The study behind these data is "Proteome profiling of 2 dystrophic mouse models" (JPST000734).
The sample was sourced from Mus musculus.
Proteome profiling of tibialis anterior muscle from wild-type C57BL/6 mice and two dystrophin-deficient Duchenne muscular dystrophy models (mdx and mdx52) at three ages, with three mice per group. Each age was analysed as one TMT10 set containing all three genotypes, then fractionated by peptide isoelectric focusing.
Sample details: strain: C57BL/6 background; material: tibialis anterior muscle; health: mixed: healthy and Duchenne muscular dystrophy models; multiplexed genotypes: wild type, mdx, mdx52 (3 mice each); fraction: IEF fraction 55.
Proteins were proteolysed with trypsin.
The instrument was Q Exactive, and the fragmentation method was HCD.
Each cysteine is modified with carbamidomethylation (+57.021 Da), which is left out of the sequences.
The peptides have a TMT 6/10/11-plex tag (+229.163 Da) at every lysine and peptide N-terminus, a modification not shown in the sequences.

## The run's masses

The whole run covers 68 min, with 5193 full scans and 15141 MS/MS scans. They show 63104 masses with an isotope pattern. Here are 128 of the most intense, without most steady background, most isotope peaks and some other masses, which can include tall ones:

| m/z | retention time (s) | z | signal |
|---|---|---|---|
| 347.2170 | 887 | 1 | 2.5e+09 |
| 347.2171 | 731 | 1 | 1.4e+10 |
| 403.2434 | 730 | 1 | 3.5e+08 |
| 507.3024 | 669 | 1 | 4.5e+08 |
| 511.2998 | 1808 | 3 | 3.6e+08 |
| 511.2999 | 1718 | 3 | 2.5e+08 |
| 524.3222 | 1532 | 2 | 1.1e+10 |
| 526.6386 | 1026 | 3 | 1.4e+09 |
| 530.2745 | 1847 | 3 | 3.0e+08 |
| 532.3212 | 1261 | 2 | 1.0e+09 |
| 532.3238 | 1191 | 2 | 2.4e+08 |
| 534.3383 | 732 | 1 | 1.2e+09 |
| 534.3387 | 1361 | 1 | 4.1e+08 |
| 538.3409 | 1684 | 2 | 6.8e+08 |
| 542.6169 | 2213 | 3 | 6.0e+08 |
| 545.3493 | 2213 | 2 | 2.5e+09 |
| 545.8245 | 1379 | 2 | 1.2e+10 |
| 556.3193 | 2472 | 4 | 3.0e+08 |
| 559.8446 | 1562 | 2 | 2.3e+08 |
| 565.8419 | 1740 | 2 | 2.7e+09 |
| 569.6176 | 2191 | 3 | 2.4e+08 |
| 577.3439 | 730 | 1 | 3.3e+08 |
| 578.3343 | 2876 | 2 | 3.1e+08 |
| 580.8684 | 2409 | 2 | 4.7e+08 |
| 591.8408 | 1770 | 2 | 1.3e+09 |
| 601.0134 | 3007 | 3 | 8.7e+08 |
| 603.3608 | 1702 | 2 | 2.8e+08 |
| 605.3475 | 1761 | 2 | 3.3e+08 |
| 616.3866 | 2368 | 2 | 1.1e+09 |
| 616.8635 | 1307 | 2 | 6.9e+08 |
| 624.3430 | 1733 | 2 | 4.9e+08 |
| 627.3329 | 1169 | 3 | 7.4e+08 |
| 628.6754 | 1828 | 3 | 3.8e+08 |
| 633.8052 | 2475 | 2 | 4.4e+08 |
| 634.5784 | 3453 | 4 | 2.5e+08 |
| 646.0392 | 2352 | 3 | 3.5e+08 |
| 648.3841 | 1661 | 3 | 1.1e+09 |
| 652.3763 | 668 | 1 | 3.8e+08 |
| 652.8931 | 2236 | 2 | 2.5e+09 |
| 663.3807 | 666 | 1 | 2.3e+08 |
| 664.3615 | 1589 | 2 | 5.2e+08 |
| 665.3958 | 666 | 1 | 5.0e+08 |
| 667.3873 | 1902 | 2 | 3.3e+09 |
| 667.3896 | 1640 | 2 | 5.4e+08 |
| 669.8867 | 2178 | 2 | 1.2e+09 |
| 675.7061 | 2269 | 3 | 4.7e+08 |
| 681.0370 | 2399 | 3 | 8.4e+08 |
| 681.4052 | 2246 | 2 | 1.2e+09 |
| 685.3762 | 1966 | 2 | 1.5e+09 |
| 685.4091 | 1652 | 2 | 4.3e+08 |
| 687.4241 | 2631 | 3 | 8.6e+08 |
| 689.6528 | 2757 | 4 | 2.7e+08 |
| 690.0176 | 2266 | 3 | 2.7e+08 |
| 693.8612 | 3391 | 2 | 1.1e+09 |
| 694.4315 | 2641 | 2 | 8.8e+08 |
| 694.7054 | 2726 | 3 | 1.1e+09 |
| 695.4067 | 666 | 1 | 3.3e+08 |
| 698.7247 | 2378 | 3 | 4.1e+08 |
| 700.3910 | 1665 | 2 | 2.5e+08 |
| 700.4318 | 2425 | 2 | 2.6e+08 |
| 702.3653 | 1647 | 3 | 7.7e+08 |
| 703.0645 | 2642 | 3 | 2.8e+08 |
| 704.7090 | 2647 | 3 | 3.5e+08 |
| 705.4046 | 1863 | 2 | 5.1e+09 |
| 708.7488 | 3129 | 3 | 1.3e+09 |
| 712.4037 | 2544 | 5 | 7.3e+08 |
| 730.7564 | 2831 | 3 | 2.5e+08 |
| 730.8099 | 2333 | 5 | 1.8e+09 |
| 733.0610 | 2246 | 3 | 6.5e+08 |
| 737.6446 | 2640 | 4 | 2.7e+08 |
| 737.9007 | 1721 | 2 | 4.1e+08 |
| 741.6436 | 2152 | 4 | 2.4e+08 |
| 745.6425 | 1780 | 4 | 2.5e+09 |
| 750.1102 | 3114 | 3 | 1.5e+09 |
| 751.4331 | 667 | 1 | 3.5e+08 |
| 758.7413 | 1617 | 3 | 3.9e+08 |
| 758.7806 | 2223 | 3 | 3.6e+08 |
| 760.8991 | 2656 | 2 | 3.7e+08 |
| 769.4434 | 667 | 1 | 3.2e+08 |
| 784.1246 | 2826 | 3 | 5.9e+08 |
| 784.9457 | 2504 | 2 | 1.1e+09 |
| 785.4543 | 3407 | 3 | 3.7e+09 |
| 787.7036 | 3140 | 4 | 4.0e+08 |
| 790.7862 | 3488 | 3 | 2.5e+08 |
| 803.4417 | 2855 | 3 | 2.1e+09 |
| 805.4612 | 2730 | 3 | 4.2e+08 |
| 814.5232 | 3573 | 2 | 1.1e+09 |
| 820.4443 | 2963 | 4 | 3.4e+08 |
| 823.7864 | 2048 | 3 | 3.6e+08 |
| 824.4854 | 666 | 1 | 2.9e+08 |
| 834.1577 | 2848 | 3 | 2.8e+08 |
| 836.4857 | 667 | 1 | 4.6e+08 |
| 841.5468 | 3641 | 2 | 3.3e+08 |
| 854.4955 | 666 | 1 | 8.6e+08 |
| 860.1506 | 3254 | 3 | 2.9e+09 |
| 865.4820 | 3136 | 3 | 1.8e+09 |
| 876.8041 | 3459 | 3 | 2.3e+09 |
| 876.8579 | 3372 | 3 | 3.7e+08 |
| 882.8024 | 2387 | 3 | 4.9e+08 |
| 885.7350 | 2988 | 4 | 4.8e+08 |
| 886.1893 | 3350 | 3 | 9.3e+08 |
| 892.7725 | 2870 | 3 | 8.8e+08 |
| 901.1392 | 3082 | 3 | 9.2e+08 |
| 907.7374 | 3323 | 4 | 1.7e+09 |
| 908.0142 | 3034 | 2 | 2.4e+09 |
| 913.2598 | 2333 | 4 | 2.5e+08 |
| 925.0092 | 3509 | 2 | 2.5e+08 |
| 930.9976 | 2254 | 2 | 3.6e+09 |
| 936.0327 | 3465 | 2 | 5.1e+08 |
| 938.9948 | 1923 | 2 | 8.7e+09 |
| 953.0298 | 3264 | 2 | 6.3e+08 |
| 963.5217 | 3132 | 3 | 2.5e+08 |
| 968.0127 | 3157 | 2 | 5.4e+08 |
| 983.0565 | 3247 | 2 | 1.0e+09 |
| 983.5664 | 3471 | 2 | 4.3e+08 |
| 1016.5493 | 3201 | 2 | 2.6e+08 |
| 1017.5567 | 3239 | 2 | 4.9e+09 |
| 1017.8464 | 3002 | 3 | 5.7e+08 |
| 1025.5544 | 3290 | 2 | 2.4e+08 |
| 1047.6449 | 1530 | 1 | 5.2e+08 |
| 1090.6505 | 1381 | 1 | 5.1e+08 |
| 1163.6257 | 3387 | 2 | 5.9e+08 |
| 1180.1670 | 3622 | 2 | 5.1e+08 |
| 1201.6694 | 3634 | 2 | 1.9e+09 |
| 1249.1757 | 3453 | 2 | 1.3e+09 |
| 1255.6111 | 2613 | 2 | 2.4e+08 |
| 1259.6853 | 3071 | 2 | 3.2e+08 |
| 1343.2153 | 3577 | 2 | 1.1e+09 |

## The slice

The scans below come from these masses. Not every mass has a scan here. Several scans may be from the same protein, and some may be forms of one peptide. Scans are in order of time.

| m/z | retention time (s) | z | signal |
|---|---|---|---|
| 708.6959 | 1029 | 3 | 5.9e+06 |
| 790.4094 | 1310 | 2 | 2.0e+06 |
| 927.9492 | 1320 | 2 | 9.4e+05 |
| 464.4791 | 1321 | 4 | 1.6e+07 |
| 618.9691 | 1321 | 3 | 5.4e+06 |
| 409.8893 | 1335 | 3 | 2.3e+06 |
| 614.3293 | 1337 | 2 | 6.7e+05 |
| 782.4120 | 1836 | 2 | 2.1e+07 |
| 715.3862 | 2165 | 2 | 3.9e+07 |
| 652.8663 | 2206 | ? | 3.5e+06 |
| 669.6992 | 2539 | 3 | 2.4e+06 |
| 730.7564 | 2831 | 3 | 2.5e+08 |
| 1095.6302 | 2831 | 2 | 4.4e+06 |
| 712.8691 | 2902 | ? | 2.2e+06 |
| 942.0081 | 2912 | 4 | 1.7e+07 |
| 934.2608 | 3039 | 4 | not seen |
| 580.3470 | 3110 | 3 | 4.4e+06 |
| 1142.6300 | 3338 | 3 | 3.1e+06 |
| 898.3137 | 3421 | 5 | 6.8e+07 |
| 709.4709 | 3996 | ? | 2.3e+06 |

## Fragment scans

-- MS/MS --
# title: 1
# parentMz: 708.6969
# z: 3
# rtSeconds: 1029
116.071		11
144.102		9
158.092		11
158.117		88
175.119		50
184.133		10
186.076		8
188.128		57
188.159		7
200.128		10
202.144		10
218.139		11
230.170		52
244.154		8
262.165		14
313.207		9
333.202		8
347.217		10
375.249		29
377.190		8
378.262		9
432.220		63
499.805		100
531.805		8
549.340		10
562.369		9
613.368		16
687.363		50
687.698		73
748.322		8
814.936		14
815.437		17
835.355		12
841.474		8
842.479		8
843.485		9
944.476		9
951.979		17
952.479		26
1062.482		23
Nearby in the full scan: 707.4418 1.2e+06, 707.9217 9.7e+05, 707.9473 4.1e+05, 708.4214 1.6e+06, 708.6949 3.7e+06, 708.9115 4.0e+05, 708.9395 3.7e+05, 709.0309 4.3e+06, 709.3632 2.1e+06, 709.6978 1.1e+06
Potential peptides: no reliable match

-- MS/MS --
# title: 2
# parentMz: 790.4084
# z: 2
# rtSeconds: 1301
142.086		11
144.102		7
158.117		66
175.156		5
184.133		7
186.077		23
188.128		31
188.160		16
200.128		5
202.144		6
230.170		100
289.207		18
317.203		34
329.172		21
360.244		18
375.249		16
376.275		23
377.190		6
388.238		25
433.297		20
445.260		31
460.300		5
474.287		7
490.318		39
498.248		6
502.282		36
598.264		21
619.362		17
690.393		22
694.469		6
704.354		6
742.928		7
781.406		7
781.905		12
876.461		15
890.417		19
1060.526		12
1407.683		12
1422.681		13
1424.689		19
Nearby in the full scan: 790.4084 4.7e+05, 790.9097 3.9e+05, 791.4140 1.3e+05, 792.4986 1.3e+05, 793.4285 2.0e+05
Potential peptides:
1. SAGGW[Oxidation]GEAEGGK | 90%
Protein: Ryanodine receptor 1 (Ryr1, E9PZQ0)
Assignments:
* 230.17 = intact tag
* 289.21 = a(1)
* 317.20 = b(1)
* 360.24 = a(2)
* 376.28 = y(1)
* 388.24 = b(2)
* 433.30 = y(2)
* 445.26 = b(3)
* 474.29 = a(4)
* 490.32 = y(3)
* 502.28 = b(4)
* 619.36 = y(4)
* 690.39 = y(5)
* 704.35 = b(5)
* 781.41 = prec-18^2
* 781.91 = prec-18^2 isotope
* 876.46 = y(7)
* 890.42 = b(7)
* 1060.53 = y(8)-18

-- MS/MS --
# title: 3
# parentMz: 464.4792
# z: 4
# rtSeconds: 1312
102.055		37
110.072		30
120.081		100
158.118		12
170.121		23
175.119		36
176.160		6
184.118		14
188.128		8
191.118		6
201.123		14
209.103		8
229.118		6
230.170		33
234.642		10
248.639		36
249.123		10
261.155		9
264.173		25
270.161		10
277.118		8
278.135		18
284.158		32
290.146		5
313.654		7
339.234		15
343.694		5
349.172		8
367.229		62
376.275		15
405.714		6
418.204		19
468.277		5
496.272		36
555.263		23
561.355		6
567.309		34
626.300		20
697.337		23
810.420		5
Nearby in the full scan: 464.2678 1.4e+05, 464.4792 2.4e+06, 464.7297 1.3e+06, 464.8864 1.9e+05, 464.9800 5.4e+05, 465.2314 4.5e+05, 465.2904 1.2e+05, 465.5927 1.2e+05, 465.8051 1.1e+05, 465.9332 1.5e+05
Potential peptides:
1. HEAFESDLAAHQDR | 99%
Protein: Alpha-actinin-3 (Actn3, O88990) (or a close relative)
Assignments:
* 102.06 = imm. E
* 110.07 = imm. H
* 120.08 = imm. F
* 175.12 = y(1)
* 184.12 = b(1)^2
* 201.12 = int DL-28
* 209.10 = int AH
* 229.12 = int DL
* 230.17 = intact tag
* 248.64 = b(2)^2
* 249.12 = int FE-28
* 277.12 = int FE
* 278.14 = y(4)^2
* 284.16 = b(3)^2
* 290.15 = y(2)
* 313.65 = y(5)^2
* 339.23 = a(1)
* 349.17 = y(6)^2
* 367.23 = b(1)
* 405.71 = y(7)^2
* 418.20 = y(3)
* 468.28 = a(2)
* 496.27 = b(2)
* 555.26 = y(4)
* 567.31 = b(3)
* 626.30 = y(5)
* 697.34 = y(6)
* 810.42 = y(7)

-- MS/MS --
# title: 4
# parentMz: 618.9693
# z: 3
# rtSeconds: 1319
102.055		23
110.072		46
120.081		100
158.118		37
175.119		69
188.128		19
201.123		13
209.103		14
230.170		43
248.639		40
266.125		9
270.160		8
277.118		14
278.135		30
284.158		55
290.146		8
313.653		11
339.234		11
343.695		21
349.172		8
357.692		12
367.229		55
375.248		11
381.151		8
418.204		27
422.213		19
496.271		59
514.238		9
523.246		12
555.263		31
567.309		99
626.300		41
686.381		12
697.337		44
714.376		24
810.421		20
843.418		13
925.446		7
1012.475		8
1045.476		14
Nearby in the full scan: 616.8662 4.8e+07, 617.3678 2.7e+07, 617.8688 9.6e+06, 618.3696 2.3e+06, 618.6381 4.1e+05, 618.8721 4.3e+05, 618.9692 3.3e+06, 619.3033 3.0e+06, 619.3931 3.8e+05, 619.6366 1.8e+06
The same neutral mass as scan 3, in a different charge state and at about the same time. Shared peaks include scan 3's y(3), y(4), y(4)^2, y(5), y(5)^2, y(6), y(6)^2 and y(7).
Potential peptides:
1. HEAFESDLAAHQDR | 99%
Protein: Alpha-actinin-3 (Actn3, O88990) (or a close relative)
Assignments:
* 102.06 = imm. E
* 110.07 = imm. H
* 120.08 = imm. F
* 175.12 = y(1)
* 209.10 = int AH
* 230.17 = intact tag
* 248.64 = b(2)^2
* 266.13 = int HQ
* 277.12 = int FE
* 278.14 = y(4)^2
* 284.16 = b(3)^2
* 290.15 = y(2)
* 313.65 = y(5)^2
* 339.23 = a(1)
* 349.17 = y(6)^2
* 357.69 = b(4)^2
* 367.23 = b(1)
* 381.15 = int HQD
* 418.20 = y(3)
* 422.21 = b(5)^2
* 496.27 = b(2)
* 514.24 = b(7)-18^2
* 523.25 = b(7)^2
* 555.26 = y(4)
* 567.31 = b(3)
* 626.30 = y(5)
* 686.38 = a(4)
* 697.34 = y(6)
* 714.38 = b(4)
* 810.42 = y(7)
* 843.42 = b(5)
* 925.45 = y(8)
* 1012.48 = y(9)
* 1045.48 = b(7)

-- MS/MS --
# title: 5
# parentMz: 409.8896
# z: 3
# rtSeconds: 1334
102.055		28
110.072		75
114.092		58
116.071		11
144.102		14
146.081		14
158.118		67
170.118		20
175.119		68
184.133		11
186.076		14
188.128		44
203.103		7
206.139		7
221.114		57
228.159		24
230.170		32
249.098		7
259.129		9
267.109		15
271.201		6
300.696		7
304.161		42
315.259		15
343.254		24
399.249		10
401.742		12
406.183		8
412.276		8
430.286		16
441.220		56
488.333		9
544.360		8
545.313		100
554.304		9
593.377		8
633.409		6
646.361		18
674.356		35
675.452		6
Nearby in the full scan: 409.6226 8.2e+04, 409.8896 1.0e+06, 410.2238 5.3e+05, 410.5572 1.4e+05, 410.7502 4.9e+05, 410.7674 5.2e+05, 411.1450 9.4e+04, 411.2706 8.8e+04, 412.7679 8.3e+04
Potential peptides:
1. ISDEIHER | 99%
Protein: SH3 domain-binding protein 5 (Sh3bp5, Q9Z131)
Assignments:
* 102.06 = imm. E
* 110.07 = imm. H
* 175.12 = y(1)
* 221.11 = y(3)^2
* 230.17 = intact tag
* 249.10 = int HE-18
* 267.11 = int HE
* 304.16 = y(2)
* 315.26 = a(1)
* 343.25 = b(1)
* 412.28 = b(2)-18
* 430.29 = b(2)
* 441.22 = y(3)
* 545.31 = b(3)
* 554.30 = y(4)
* 646.36 = a(4)
* 674.36 = b(4)

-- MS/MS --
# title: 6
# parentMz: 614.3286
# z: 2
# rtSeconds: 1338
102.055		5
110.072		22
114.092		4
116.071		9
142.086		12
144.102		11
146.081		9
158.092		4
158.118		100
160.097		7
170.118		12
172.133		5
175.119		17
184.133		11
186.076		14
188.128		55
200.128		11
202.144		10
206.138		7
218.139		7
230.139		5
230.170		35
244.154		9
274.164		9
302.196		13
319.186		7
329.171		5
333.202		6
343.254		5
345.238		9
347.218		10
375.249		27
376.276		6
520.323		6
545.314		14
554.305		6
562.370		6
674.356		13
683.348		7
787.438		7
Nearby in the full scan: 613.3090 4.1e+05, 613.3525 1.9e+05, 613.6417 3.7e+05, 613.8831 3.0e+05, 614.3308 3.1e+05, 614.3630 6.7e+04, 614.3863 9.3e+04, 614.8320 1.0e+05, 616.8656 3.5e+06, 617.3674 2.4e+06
The same neutral mass as scan 5, in a different charge state and at about the same time. Shared peaks include scan 5's b(1), b(3), b(4), y(1) and y(4).
Potential peptides:
1. ISDEIHER | 99%
Protein: SH3 domain-binding protein 5 (Sh3bp5, Q9Z131)
Assignments:
* 102.06 = imm. E
* 110.07 = imm. H
* 158.09 = y(1)-17
* 175.12 = y(1)
* 230.17 = intact tag
* 343.25 = b(1)
* 545.31 = b(3)
* 554.31 = y(4)
* 674.36 = b(4)
* 683.35 = y(5)
* 787.44 = b(5)

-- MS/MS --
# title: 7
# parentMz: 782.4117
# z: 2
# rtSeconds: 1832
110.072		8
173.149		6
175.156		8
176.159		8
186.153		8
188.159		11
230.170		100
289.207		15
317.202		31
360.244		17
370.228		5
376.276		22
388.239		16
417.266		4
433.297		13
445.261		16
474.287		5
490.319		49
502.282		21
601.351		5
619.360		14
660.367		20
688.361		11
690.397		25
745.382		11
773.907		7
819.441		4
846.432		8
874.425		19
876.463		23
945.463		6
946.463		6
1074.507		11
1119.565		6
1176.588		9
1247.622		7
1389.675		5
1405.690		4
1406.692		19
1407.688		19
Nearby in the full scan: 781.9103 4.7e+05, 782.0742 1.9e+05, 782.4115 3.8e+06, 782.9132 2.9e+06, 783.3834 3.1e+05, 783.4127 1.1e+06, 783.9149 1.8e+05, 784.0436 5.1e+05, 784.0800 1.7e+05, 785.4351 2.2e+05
Relative to scan 2, the neutral mass is about 15.99 Da lighter. The peaks in common include scan 2's b(3), b(4), y(1), y(2), y(3), y(4), y(5) and y(7). Shifted by that mass: that scan's b(5) to 688.36, b(7) to 874.43.
Potential peptides:
1. SAGGWGEAEGGK | 99%
Protein: Ryanodine receptor 1 (Ryr1, E9PZQ0)
Assignments:
* 230.17 = intact tag
* 289.21 = a(1)
* 317.20 = b(1)
* 360.24 = a(2)
* 370.23 = b(2)-18
* 376.28 = y(1)
* 388.24 = b(2)
* 417.27 = a(3)
* 433.30 = y(2)
* 445.26 = b(3)
* 474.29 = a(4)
* 490.32 = y(3)
* 502.28 = b(4)
* 601.35 = y(4)-18
* 619.36 = y(4)
* 660.37 = a(5)
* 688.36 = b(5)
* 690.40 = y(5)
* 745.38 = b(6)
* 819.44 = y(6)
* 846.43 = a(7)
* 874.43 = b(7)
* 876.46 = y(7)
* 945.46 = b(8)
* 946.46 = b(8) isotope
* 1074.51 = b(9)
* 1119.57 = y(9)
* 1176.59 = y(10)
* 1247.62 = y(11)

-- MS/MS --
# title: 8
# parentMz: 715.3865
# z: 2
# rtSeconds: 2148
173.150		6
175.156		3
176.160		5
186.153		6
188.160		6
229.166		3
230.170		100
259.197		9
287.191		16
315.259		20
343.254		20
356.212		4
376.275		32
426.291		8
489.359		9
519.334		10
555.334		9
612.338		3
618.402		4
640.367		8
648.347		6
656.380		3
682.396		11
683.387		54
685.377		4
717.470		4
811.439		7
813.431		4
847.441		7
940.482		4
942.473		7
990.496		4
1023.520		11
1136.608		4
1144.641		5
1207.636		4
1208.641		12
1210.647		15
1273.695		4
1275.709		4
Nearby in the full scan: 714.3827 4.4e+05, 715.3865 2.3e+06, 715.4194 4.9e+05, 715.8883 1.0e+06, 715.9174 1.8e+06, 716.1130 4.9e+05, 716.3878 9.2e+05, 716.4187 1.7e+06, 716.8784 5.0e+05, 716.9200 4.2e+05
Potential peptides:
1. LM[Oxidation]EEYE[Methyl]K | 90%
Protein: Alpha-actinin-3 (Actn3, O88990)
Assignments:
* 230.17 = intact tag
* 315.26 = a(1)
* 343.25 = b(1)
* 376.28 = y(1)
* 426.29 = b(2)-64
* 519.33 = y(2)
* 555.33 = b(3)-64
* 682.40 = y(3)
* 683.39 = prec-64^2
* 811.44 = y(4)
* 847.44 = b(5)-64
* 940.48 = y(5)
* 990.50 = b(6)-64
* 1023.52 = y(6)-64

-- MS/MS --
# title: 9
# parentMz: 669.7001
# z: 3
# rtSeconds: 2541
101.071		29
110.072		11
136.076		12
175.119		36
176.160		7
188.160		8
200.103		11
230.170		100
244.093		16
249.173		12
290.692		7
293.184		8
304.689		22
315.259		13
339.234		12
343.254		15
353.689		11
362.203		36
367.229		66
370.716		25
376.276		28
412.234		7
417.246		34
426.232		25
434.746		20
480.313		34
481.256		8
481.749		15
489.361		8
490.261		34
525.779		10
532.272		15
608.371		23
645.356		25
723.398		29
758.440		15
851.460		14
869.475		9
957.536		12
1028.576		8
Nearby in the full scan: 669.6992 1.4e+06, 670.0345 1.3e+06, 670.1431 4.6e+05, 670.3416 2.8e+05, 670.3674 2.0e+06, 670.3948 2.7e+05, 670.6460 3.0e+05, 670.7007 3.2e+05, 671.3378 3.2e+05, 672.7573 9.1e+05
Potential peptides:
1. HLQDQQAAQILDLER | 99%
Protein: Pericentrin (Pcnt, P48725)
Assignments:
* 101.07 = imm. Q
* 110.07 = imm. H
* 175.12 = y(1)
* 200.10 = int QA
* 230.17 = intact tag
* 244.09 = int QD
* 304.69 = b(3)^2
* 339.23 = a(1)
* 353.69 = b(4)-17^2
* 362.20 = b(4)^2
* 367.23 = b(1)
* 370.72 = y(6)-18^2
* 417.25 = y(3)
* 426.23 = b(5)^2
* 434.75 = y(7)-18^2
* 480.31 = b(2)
* 481.26 = b(6)-18^2
* 481.75 = b(6)-17^2
* 490.26 = b(6)^2
* 525.78 = b(7)^2
* 532.27 = y(4)
* 608.37 = b(3)
* 645.36 = y(5)
* 723.40 = b(4)
* 758.44 = y(6)
* 851.46 = b(5)
* 869.48 = y(7)-17
* 957.54 = y(8)
* 1028.58 = y(9)

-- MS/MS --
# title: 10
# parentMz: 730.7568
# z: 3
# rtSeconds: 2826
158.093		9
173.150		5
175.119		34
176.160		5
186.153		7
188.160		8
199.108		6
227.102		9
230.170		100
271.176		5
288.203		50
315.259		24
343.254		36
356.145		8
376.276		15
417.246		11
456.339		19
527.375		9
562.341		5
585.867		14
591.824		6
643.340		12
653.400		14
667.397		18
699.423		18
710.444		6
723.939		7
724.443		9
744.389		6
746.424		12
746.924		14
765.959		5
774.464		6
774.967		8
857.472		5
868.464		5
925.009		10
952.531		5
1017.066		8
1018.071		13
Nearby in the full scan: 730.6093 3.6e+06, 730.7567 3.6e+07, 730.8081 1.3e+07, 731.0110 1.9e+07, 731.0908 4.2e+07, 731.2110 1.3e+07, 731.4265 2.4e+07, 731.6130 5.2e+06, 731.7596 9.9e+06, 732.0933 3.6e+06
Potential peptides:
1. ILAGDKNYITPEELR | 99%
Protein: Alpha-actinin-3 (Actn3, O88990)
Assignments:
* 158.09 = y(1)-17
* 175.12 = y(1)
* 199.11 = int TP
* 227.10 = int PE
* 230.17 = intact tag
* 271.18 = y(2)-17
* 288.20 = y(2)
* 315.26 = a(1)
* 343.25 = b(1)
* 356.15 = int PEE
* 417.25 = y(3)
* 456.34 = b(2)
* 527.38 = b(3)
* 585.87 = b(7)^2
* 643.34 = y(5)
* 667.40 = b(8)^2
* 699.42 = b(5)
* 723.94 = b(9)^2
* 724.44 = b(9)^2 isotope
* 744.39 = y(6)
* 746.42 = y(10)^2
* 746.92 = y(10)^2 isotope
* 774.46 = b(10)^2
* 774.97 = b(10)^2 isotope
* 857.47 = y(7)

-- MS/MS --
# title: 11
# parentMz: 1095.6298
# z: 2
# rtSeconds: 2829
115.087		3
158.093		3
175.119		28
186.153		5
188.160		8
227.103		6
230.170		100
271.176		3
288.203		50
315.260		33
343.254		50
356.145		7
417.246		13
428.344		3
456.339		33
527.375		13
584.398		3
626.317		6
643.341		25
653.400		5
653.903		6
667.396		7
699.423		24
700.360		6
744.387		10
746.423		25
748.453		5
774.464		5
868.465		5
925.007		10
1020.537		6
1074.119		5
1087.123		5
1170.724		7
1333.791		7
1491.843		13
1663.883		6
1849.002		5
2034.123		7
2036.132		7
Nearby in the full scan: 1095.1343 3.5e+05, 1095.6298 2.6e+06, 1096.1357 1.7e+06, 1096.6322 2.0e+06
The same neutral mass as scan 10, in a different charge state and at about the same time. The peaks in common include that scan's b(8)^2, b(10)^2, y(1), y(2), y(3), y(5), y(6) and y(10)^2.
Potential peptides:
1. ILAGDKNYITPEELR | 99%
Protein: Alpha-actinin-3 (Actn3, O88990)
Assignments:
* 158.09 = y(1)-17
* 175.12 = y(1)
* 227.10 = int PE
* 230.17 = intact tag
* 271.18 = y(2)-17
* 288.20 = y(2)
* 315.26 = a(1)
* 343.25 = b(1)
* 356.15 = int PEE
* 417.25 = y(3)
* 428.34 = a(2)
* 456.34 = b(2)
* 527.38 = b(3)
* 584.40 = b(4)
* 626.32 = y(5)-17
* 643.34 = y(5)
* 667.40 = b(8)^2
* 699.42 = b(5)
* 744.39 = y(6)
* 746.42 = y(10)^2
* 748.45 = int KNYI
* 774.46 = b(10)^2
* 1020.54 = y(8)
* 1087.12 = prec-17^2
* 1170.72 = b(7)
* 1333.79 = b(8)
* 1491.84 = y(10)
* 1663.88 = y(12)

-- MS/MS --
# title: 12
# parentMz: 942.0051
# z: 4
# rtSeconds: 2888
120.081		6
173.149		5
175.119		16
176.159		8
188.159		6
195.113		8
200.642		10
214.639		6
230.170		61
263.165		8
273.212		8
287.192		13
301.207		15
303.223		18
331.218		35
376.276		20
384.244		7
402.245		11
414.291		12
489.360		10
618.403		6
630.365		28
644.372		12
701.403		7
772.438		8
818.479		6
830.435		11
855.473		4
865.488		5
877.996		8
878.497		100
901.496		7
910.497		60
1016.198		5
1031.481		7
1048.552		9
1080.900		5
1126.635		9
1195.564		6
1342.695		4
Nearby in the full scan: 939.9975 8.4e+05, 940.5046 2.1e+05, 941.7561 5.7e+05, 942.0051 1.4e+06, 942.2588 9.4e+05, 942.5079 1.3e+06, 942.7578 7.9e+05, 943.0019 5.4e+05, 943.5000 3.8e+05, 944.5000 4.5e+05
Potential peptides:
1. TPPPPPPKKEEAGGAGLEEFW[Dioxidation]GELEVQR | 40%
Protein: Ryanodine receptor 1 (Ryr1, E9PZQ0), if the peptide is right
Assignments:
* 120.08 = imm. F
* 175.12 = y(1)
* 230.17 = intact tag
* 303.22 = a(1)
* 331.22 = b(1)
* 402.25 = y(3)
* 644.37 = y(5)
* 830.44 = y(7)
* 1016.20 = y(23)^3
* 1031.48 = y(8)-17
* 1048.55 = y(24)^3
* 1080.90 = y(25)^3
* 1195.56 = y(9)

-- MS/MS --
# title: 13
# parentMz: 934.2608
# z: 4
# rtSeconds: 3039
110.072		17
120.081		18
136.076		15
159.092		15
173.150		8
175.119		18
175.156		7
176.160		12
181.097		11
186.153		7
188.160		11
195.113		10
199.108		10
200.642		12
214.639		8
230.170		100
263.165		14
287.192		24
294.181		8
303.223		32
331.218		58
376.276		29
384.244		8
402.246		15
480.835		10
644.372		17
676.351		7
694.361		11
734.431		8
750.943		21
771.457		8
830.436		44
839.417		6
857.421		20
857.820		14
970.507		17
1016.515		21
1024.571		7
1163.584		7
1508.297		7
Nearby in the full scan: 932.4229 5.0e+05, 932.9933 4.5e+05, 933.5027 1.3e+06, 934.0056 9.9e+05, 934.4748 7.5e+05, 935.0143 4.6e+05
Potential peptides:
1. TPPPPPPKKEEAGGAGLEEFWGELEVQR selected as M+1 | 90%
Protein: Ryanodine receptor 1 (Ryr1, E9PZQ0)
Assignments:
* 120.08 = imm. F
* 159.09 = imm. W
* 175.12 = y(1)
* 230.17 = intact tag
* 303.22 = a(1)
* 331.22 = b(1)
* 402.25 = y(3)
* 644.37 = y(5)
* 771.46 = b(17)^3
* 830.44 = y(7)
* 1016.52 = y(8)
* 1163.58 = y(9)

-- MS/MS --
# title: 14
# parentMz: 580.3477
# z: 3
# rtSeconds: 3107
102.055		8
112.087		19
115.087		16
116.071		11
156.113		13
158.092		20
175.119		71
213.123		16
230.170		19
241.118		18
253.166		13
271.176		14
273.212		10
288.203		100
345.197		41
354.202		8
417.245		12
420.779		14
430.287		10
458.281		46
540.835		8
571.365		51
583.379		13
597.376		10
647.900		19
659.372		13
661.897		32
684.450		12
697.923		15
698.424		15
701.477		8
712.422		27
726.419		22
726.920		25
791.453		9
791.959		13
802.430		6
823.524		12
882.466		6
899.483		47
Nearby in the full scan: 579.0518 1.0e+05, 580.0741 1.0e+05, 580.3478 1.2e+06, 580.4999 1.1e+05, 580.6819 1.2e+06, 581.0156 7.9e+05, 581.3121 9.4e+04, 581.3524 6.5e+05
Potential peptides:
1. DILLRPE[Methyl]LEELR | 90%
Protein: NADH-cytochrome b5 reductase 3 (Cyb5r3, Q9DCN2)
Assignments:
* 102.06 = imm. E
* 112.09 = imm. R-17
* 158.09 = y(1)-17
* 175.12 = y(1)
* 213.12 = int PE[Methyl]-28
* 230.17 = intact tag
* 241.12 = int PE[Methyl]
* 271.18 = y(2)-17
* 288.20 = y(2)
* 345.20 = b(1)
* 354.20 = int PE[Methyl]L
* 417.25 = y(3)
* 420.78 = b(5)^2
* 430.29 = a(2)
* 458.28 = b(2)
* 540.84 = b(7)^2
* 571.37 = b(3)
* 597.38 = b(8)^2
* 659.37 = y(5)
* 661.90 = b(9)^2
* 684.45 = b(4)
* 697.92 = y(11)^2
* 698.42 = y(11)^2 isotope
* 726.42 = b(10)^2
* 726.92 = b(10)^2 isotope
* 802.43 = y(6)
* 823.52 = b(5)-17
* 899.48 = y(7)

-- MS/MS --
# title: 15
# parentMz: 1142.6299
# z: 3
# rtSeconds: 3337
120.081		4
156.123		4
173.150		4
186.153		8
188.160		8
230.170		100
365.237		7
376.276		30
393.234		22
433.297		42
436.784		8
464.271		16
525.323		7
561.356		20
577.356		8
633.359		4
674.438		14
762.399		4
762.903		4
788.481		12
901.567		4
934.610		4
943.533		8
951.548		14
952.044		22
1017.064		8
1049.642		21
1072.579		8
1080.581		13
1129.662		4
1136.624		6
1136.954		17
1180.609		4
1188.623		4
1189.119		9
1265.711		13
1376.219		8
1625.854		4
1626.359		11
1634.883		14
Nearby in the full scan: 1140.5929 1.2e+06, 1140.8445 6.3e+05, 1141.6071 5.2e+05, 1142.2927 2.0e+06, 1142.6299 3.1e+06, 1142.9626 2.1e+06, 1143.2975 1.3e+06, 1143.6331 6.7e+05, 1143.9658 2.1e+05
Potential peptides:
1. YALKDTDEEVREFLQNNLNLQGK selected as M+1 | 99%
Protein: Ryanodine receptor 1 (Ryr1, E9PZQ0)
Assignments:
* 120.08 = imm. F
* 230.17 = intact tag
* 365.24 = a(1)
* 376.28 = y(1)
* 393.23 = b(1)
* 433.30 = y(2)
* 464.27 = b(2)
* 525.32 = b(5)^2
* 561.36 = y(3)
* 577.36 = b(3)
* 633.36 = b(7)^2
* 674.44 = y(4)
* 762.40 = b(9)^2
* 762.90 = b(9)^2 isotope
* 788.48 = y(5)
* 901.57 = y(6)
* 934.61 = b(4)
* 951.55 = y(14)^2
* 952.04 = y(14)^2 isotope
* 1049.64 = b(5)
* 1080.58 = y(16)^2
* 1129.66 = y(8)
* 1136.62 = prec-17^3
* 1136.95 = prec-17^3 isotope
* 1188.62 = y(18)^2
* 1189.12 = y(18)^2 isotope
* 1265.71 = b(7)
* 1376.22 = b(19)^2

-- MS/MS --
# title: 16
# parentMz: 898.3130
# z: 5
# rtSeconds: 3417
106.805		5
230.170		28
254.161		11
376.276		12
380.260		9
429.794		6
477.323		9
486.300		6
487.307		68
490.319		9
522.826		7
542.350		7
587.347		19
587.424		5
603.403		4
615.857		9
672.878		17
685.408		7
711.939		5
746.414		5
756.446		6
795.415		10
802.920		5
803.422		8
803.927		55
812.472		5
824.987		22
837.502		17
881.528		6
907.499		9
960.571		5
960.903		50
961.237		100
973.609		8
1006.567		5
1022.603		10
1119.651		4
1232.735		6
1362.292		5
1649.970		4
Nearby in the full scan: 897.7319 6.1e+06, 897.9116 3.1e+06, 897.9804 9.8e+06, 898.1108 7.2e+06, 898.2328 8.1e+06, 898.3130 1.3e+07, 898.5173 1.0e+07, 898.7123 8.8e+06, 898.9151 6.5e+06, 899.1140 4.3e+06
Potential peptides:
1. KATVDAEGNFDPRPVETLNVIIPEKLDSFINK selected as M+1 | 95%
2. KATVDAEGNFDPRPVETLN[Deamidated]VIIPEKLDSFINK | 5%
Protein: Ryanodine receptor 1 (Ryr1, E9PZQ0)
Assignments, taking the likeliest candidate:
* 230.17 = intact tag
* 254.16 = int PR
* 376.28 = y(1)
* 380.26 = b(3)^2
* 429.79 = b(4)^2
* 487.31 = b(5)^2
* 490.32 = y(2)
* 522.83 = b(6)^2
* 587.35 = b(7)^2
* 587.42 = b(1)
* 603.40 = y(3)
* 615.86 = b(8)^2
* 672.88 = b(9)^2
* 711.94 = y(8)^2
* 746.41 = b(10)^2
* 795.42 = b(11)-17^2
* 803.93 = b(11)^2
* 812.47 = int PEKLD
* 824.99 = y(10)^2
* 837.50 = y(5)
* 881.53 = y(11)^2
* 960.90 = y(21)^3
* 961.24 = y(21)^3 isotope
* 973.61 = b(5)

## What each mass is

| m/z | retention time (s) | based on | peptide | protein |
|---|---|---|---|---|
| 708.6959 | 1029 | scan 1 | no label | - |
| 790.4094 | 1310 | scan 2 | SAGGW[Oxidation]GEAEGGK | Ryr1 |
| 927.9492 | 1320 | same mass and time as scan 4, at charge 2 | HEAFESDLAAHQDR | Actn3 (or a close relative) |
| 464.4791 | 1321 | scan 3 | HEAFESDLAAHQDR | Actn3 (or a close relative) |
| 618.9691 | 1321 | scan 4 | HEAFESDLAAHQDR | Actn3 (or a close relative) |
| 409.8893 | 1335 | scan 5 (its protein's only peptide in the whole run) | ISDEIHER | Sh3bp5 (rests on one peptide) |
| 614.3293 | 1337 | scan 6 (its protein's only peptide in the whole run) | ISDEIHER | Sh3bp5 (rests on one peptide) |
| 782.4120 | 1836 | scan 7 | SAGGWGEAEGGK | Ryr1 |
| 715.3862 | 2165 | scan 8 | LM[Oxidation]EEYE[Methyl]K | Actn3 |
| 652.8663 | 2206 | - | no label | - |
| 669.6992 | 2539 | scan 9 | HLQDQQAAQILDLER | Pcnt |
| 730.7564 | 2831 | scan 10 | ILAGDKNYITPEELR | Actn3 |
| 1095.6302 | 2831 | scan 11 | ILAGDKNYITPEELR | Actn3 |
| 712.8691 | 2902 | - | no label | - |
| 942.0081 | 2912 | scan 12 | TPPPPPPKKEEAGGAGLEEFW[Dioxidation]GELEVQR (only a guess) | Ryr1, if the peptide is right |
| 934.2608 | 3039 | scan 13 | TPPPPPPKKEEAGGAGLEEFWGELEVQR selected as M+1 | Ryr1 |
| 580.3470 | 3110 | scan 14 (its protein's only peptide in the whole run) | DILLRPE[Methyl]LEELR | Cyb5r3 (rests on one peptide) |
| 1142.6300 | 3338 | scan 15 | YALKDTDEEVREFLQNNLNLQGK selected as M+1 | Ryr1 |
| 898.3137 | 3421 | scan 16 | KATVDAEGNFDPRPVETLNVIIPEKLDSFINK selected as M+1 | Ryr1 |
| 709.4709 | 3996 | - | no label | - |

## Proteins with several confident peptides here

- Scans 2, 7, 13, 15 and 16: 4 peptides of Ryanodine receptor 1 (Ryr1, E9PZQ0). These scans cover residues 1339-1350, 2727-2758, 3541-3563 and 4519-4546 of its 5035 residues. Scan 12 may belong here too.
- Scans 3, 4, 8, 10 and 11: 3 peptides of Alpha-actinin-3 (Actn3, O88990). These scans cover residues 288-294, 450-463 and 843-857 of its 900 residues. 1 of the peptides could also come from a close relative.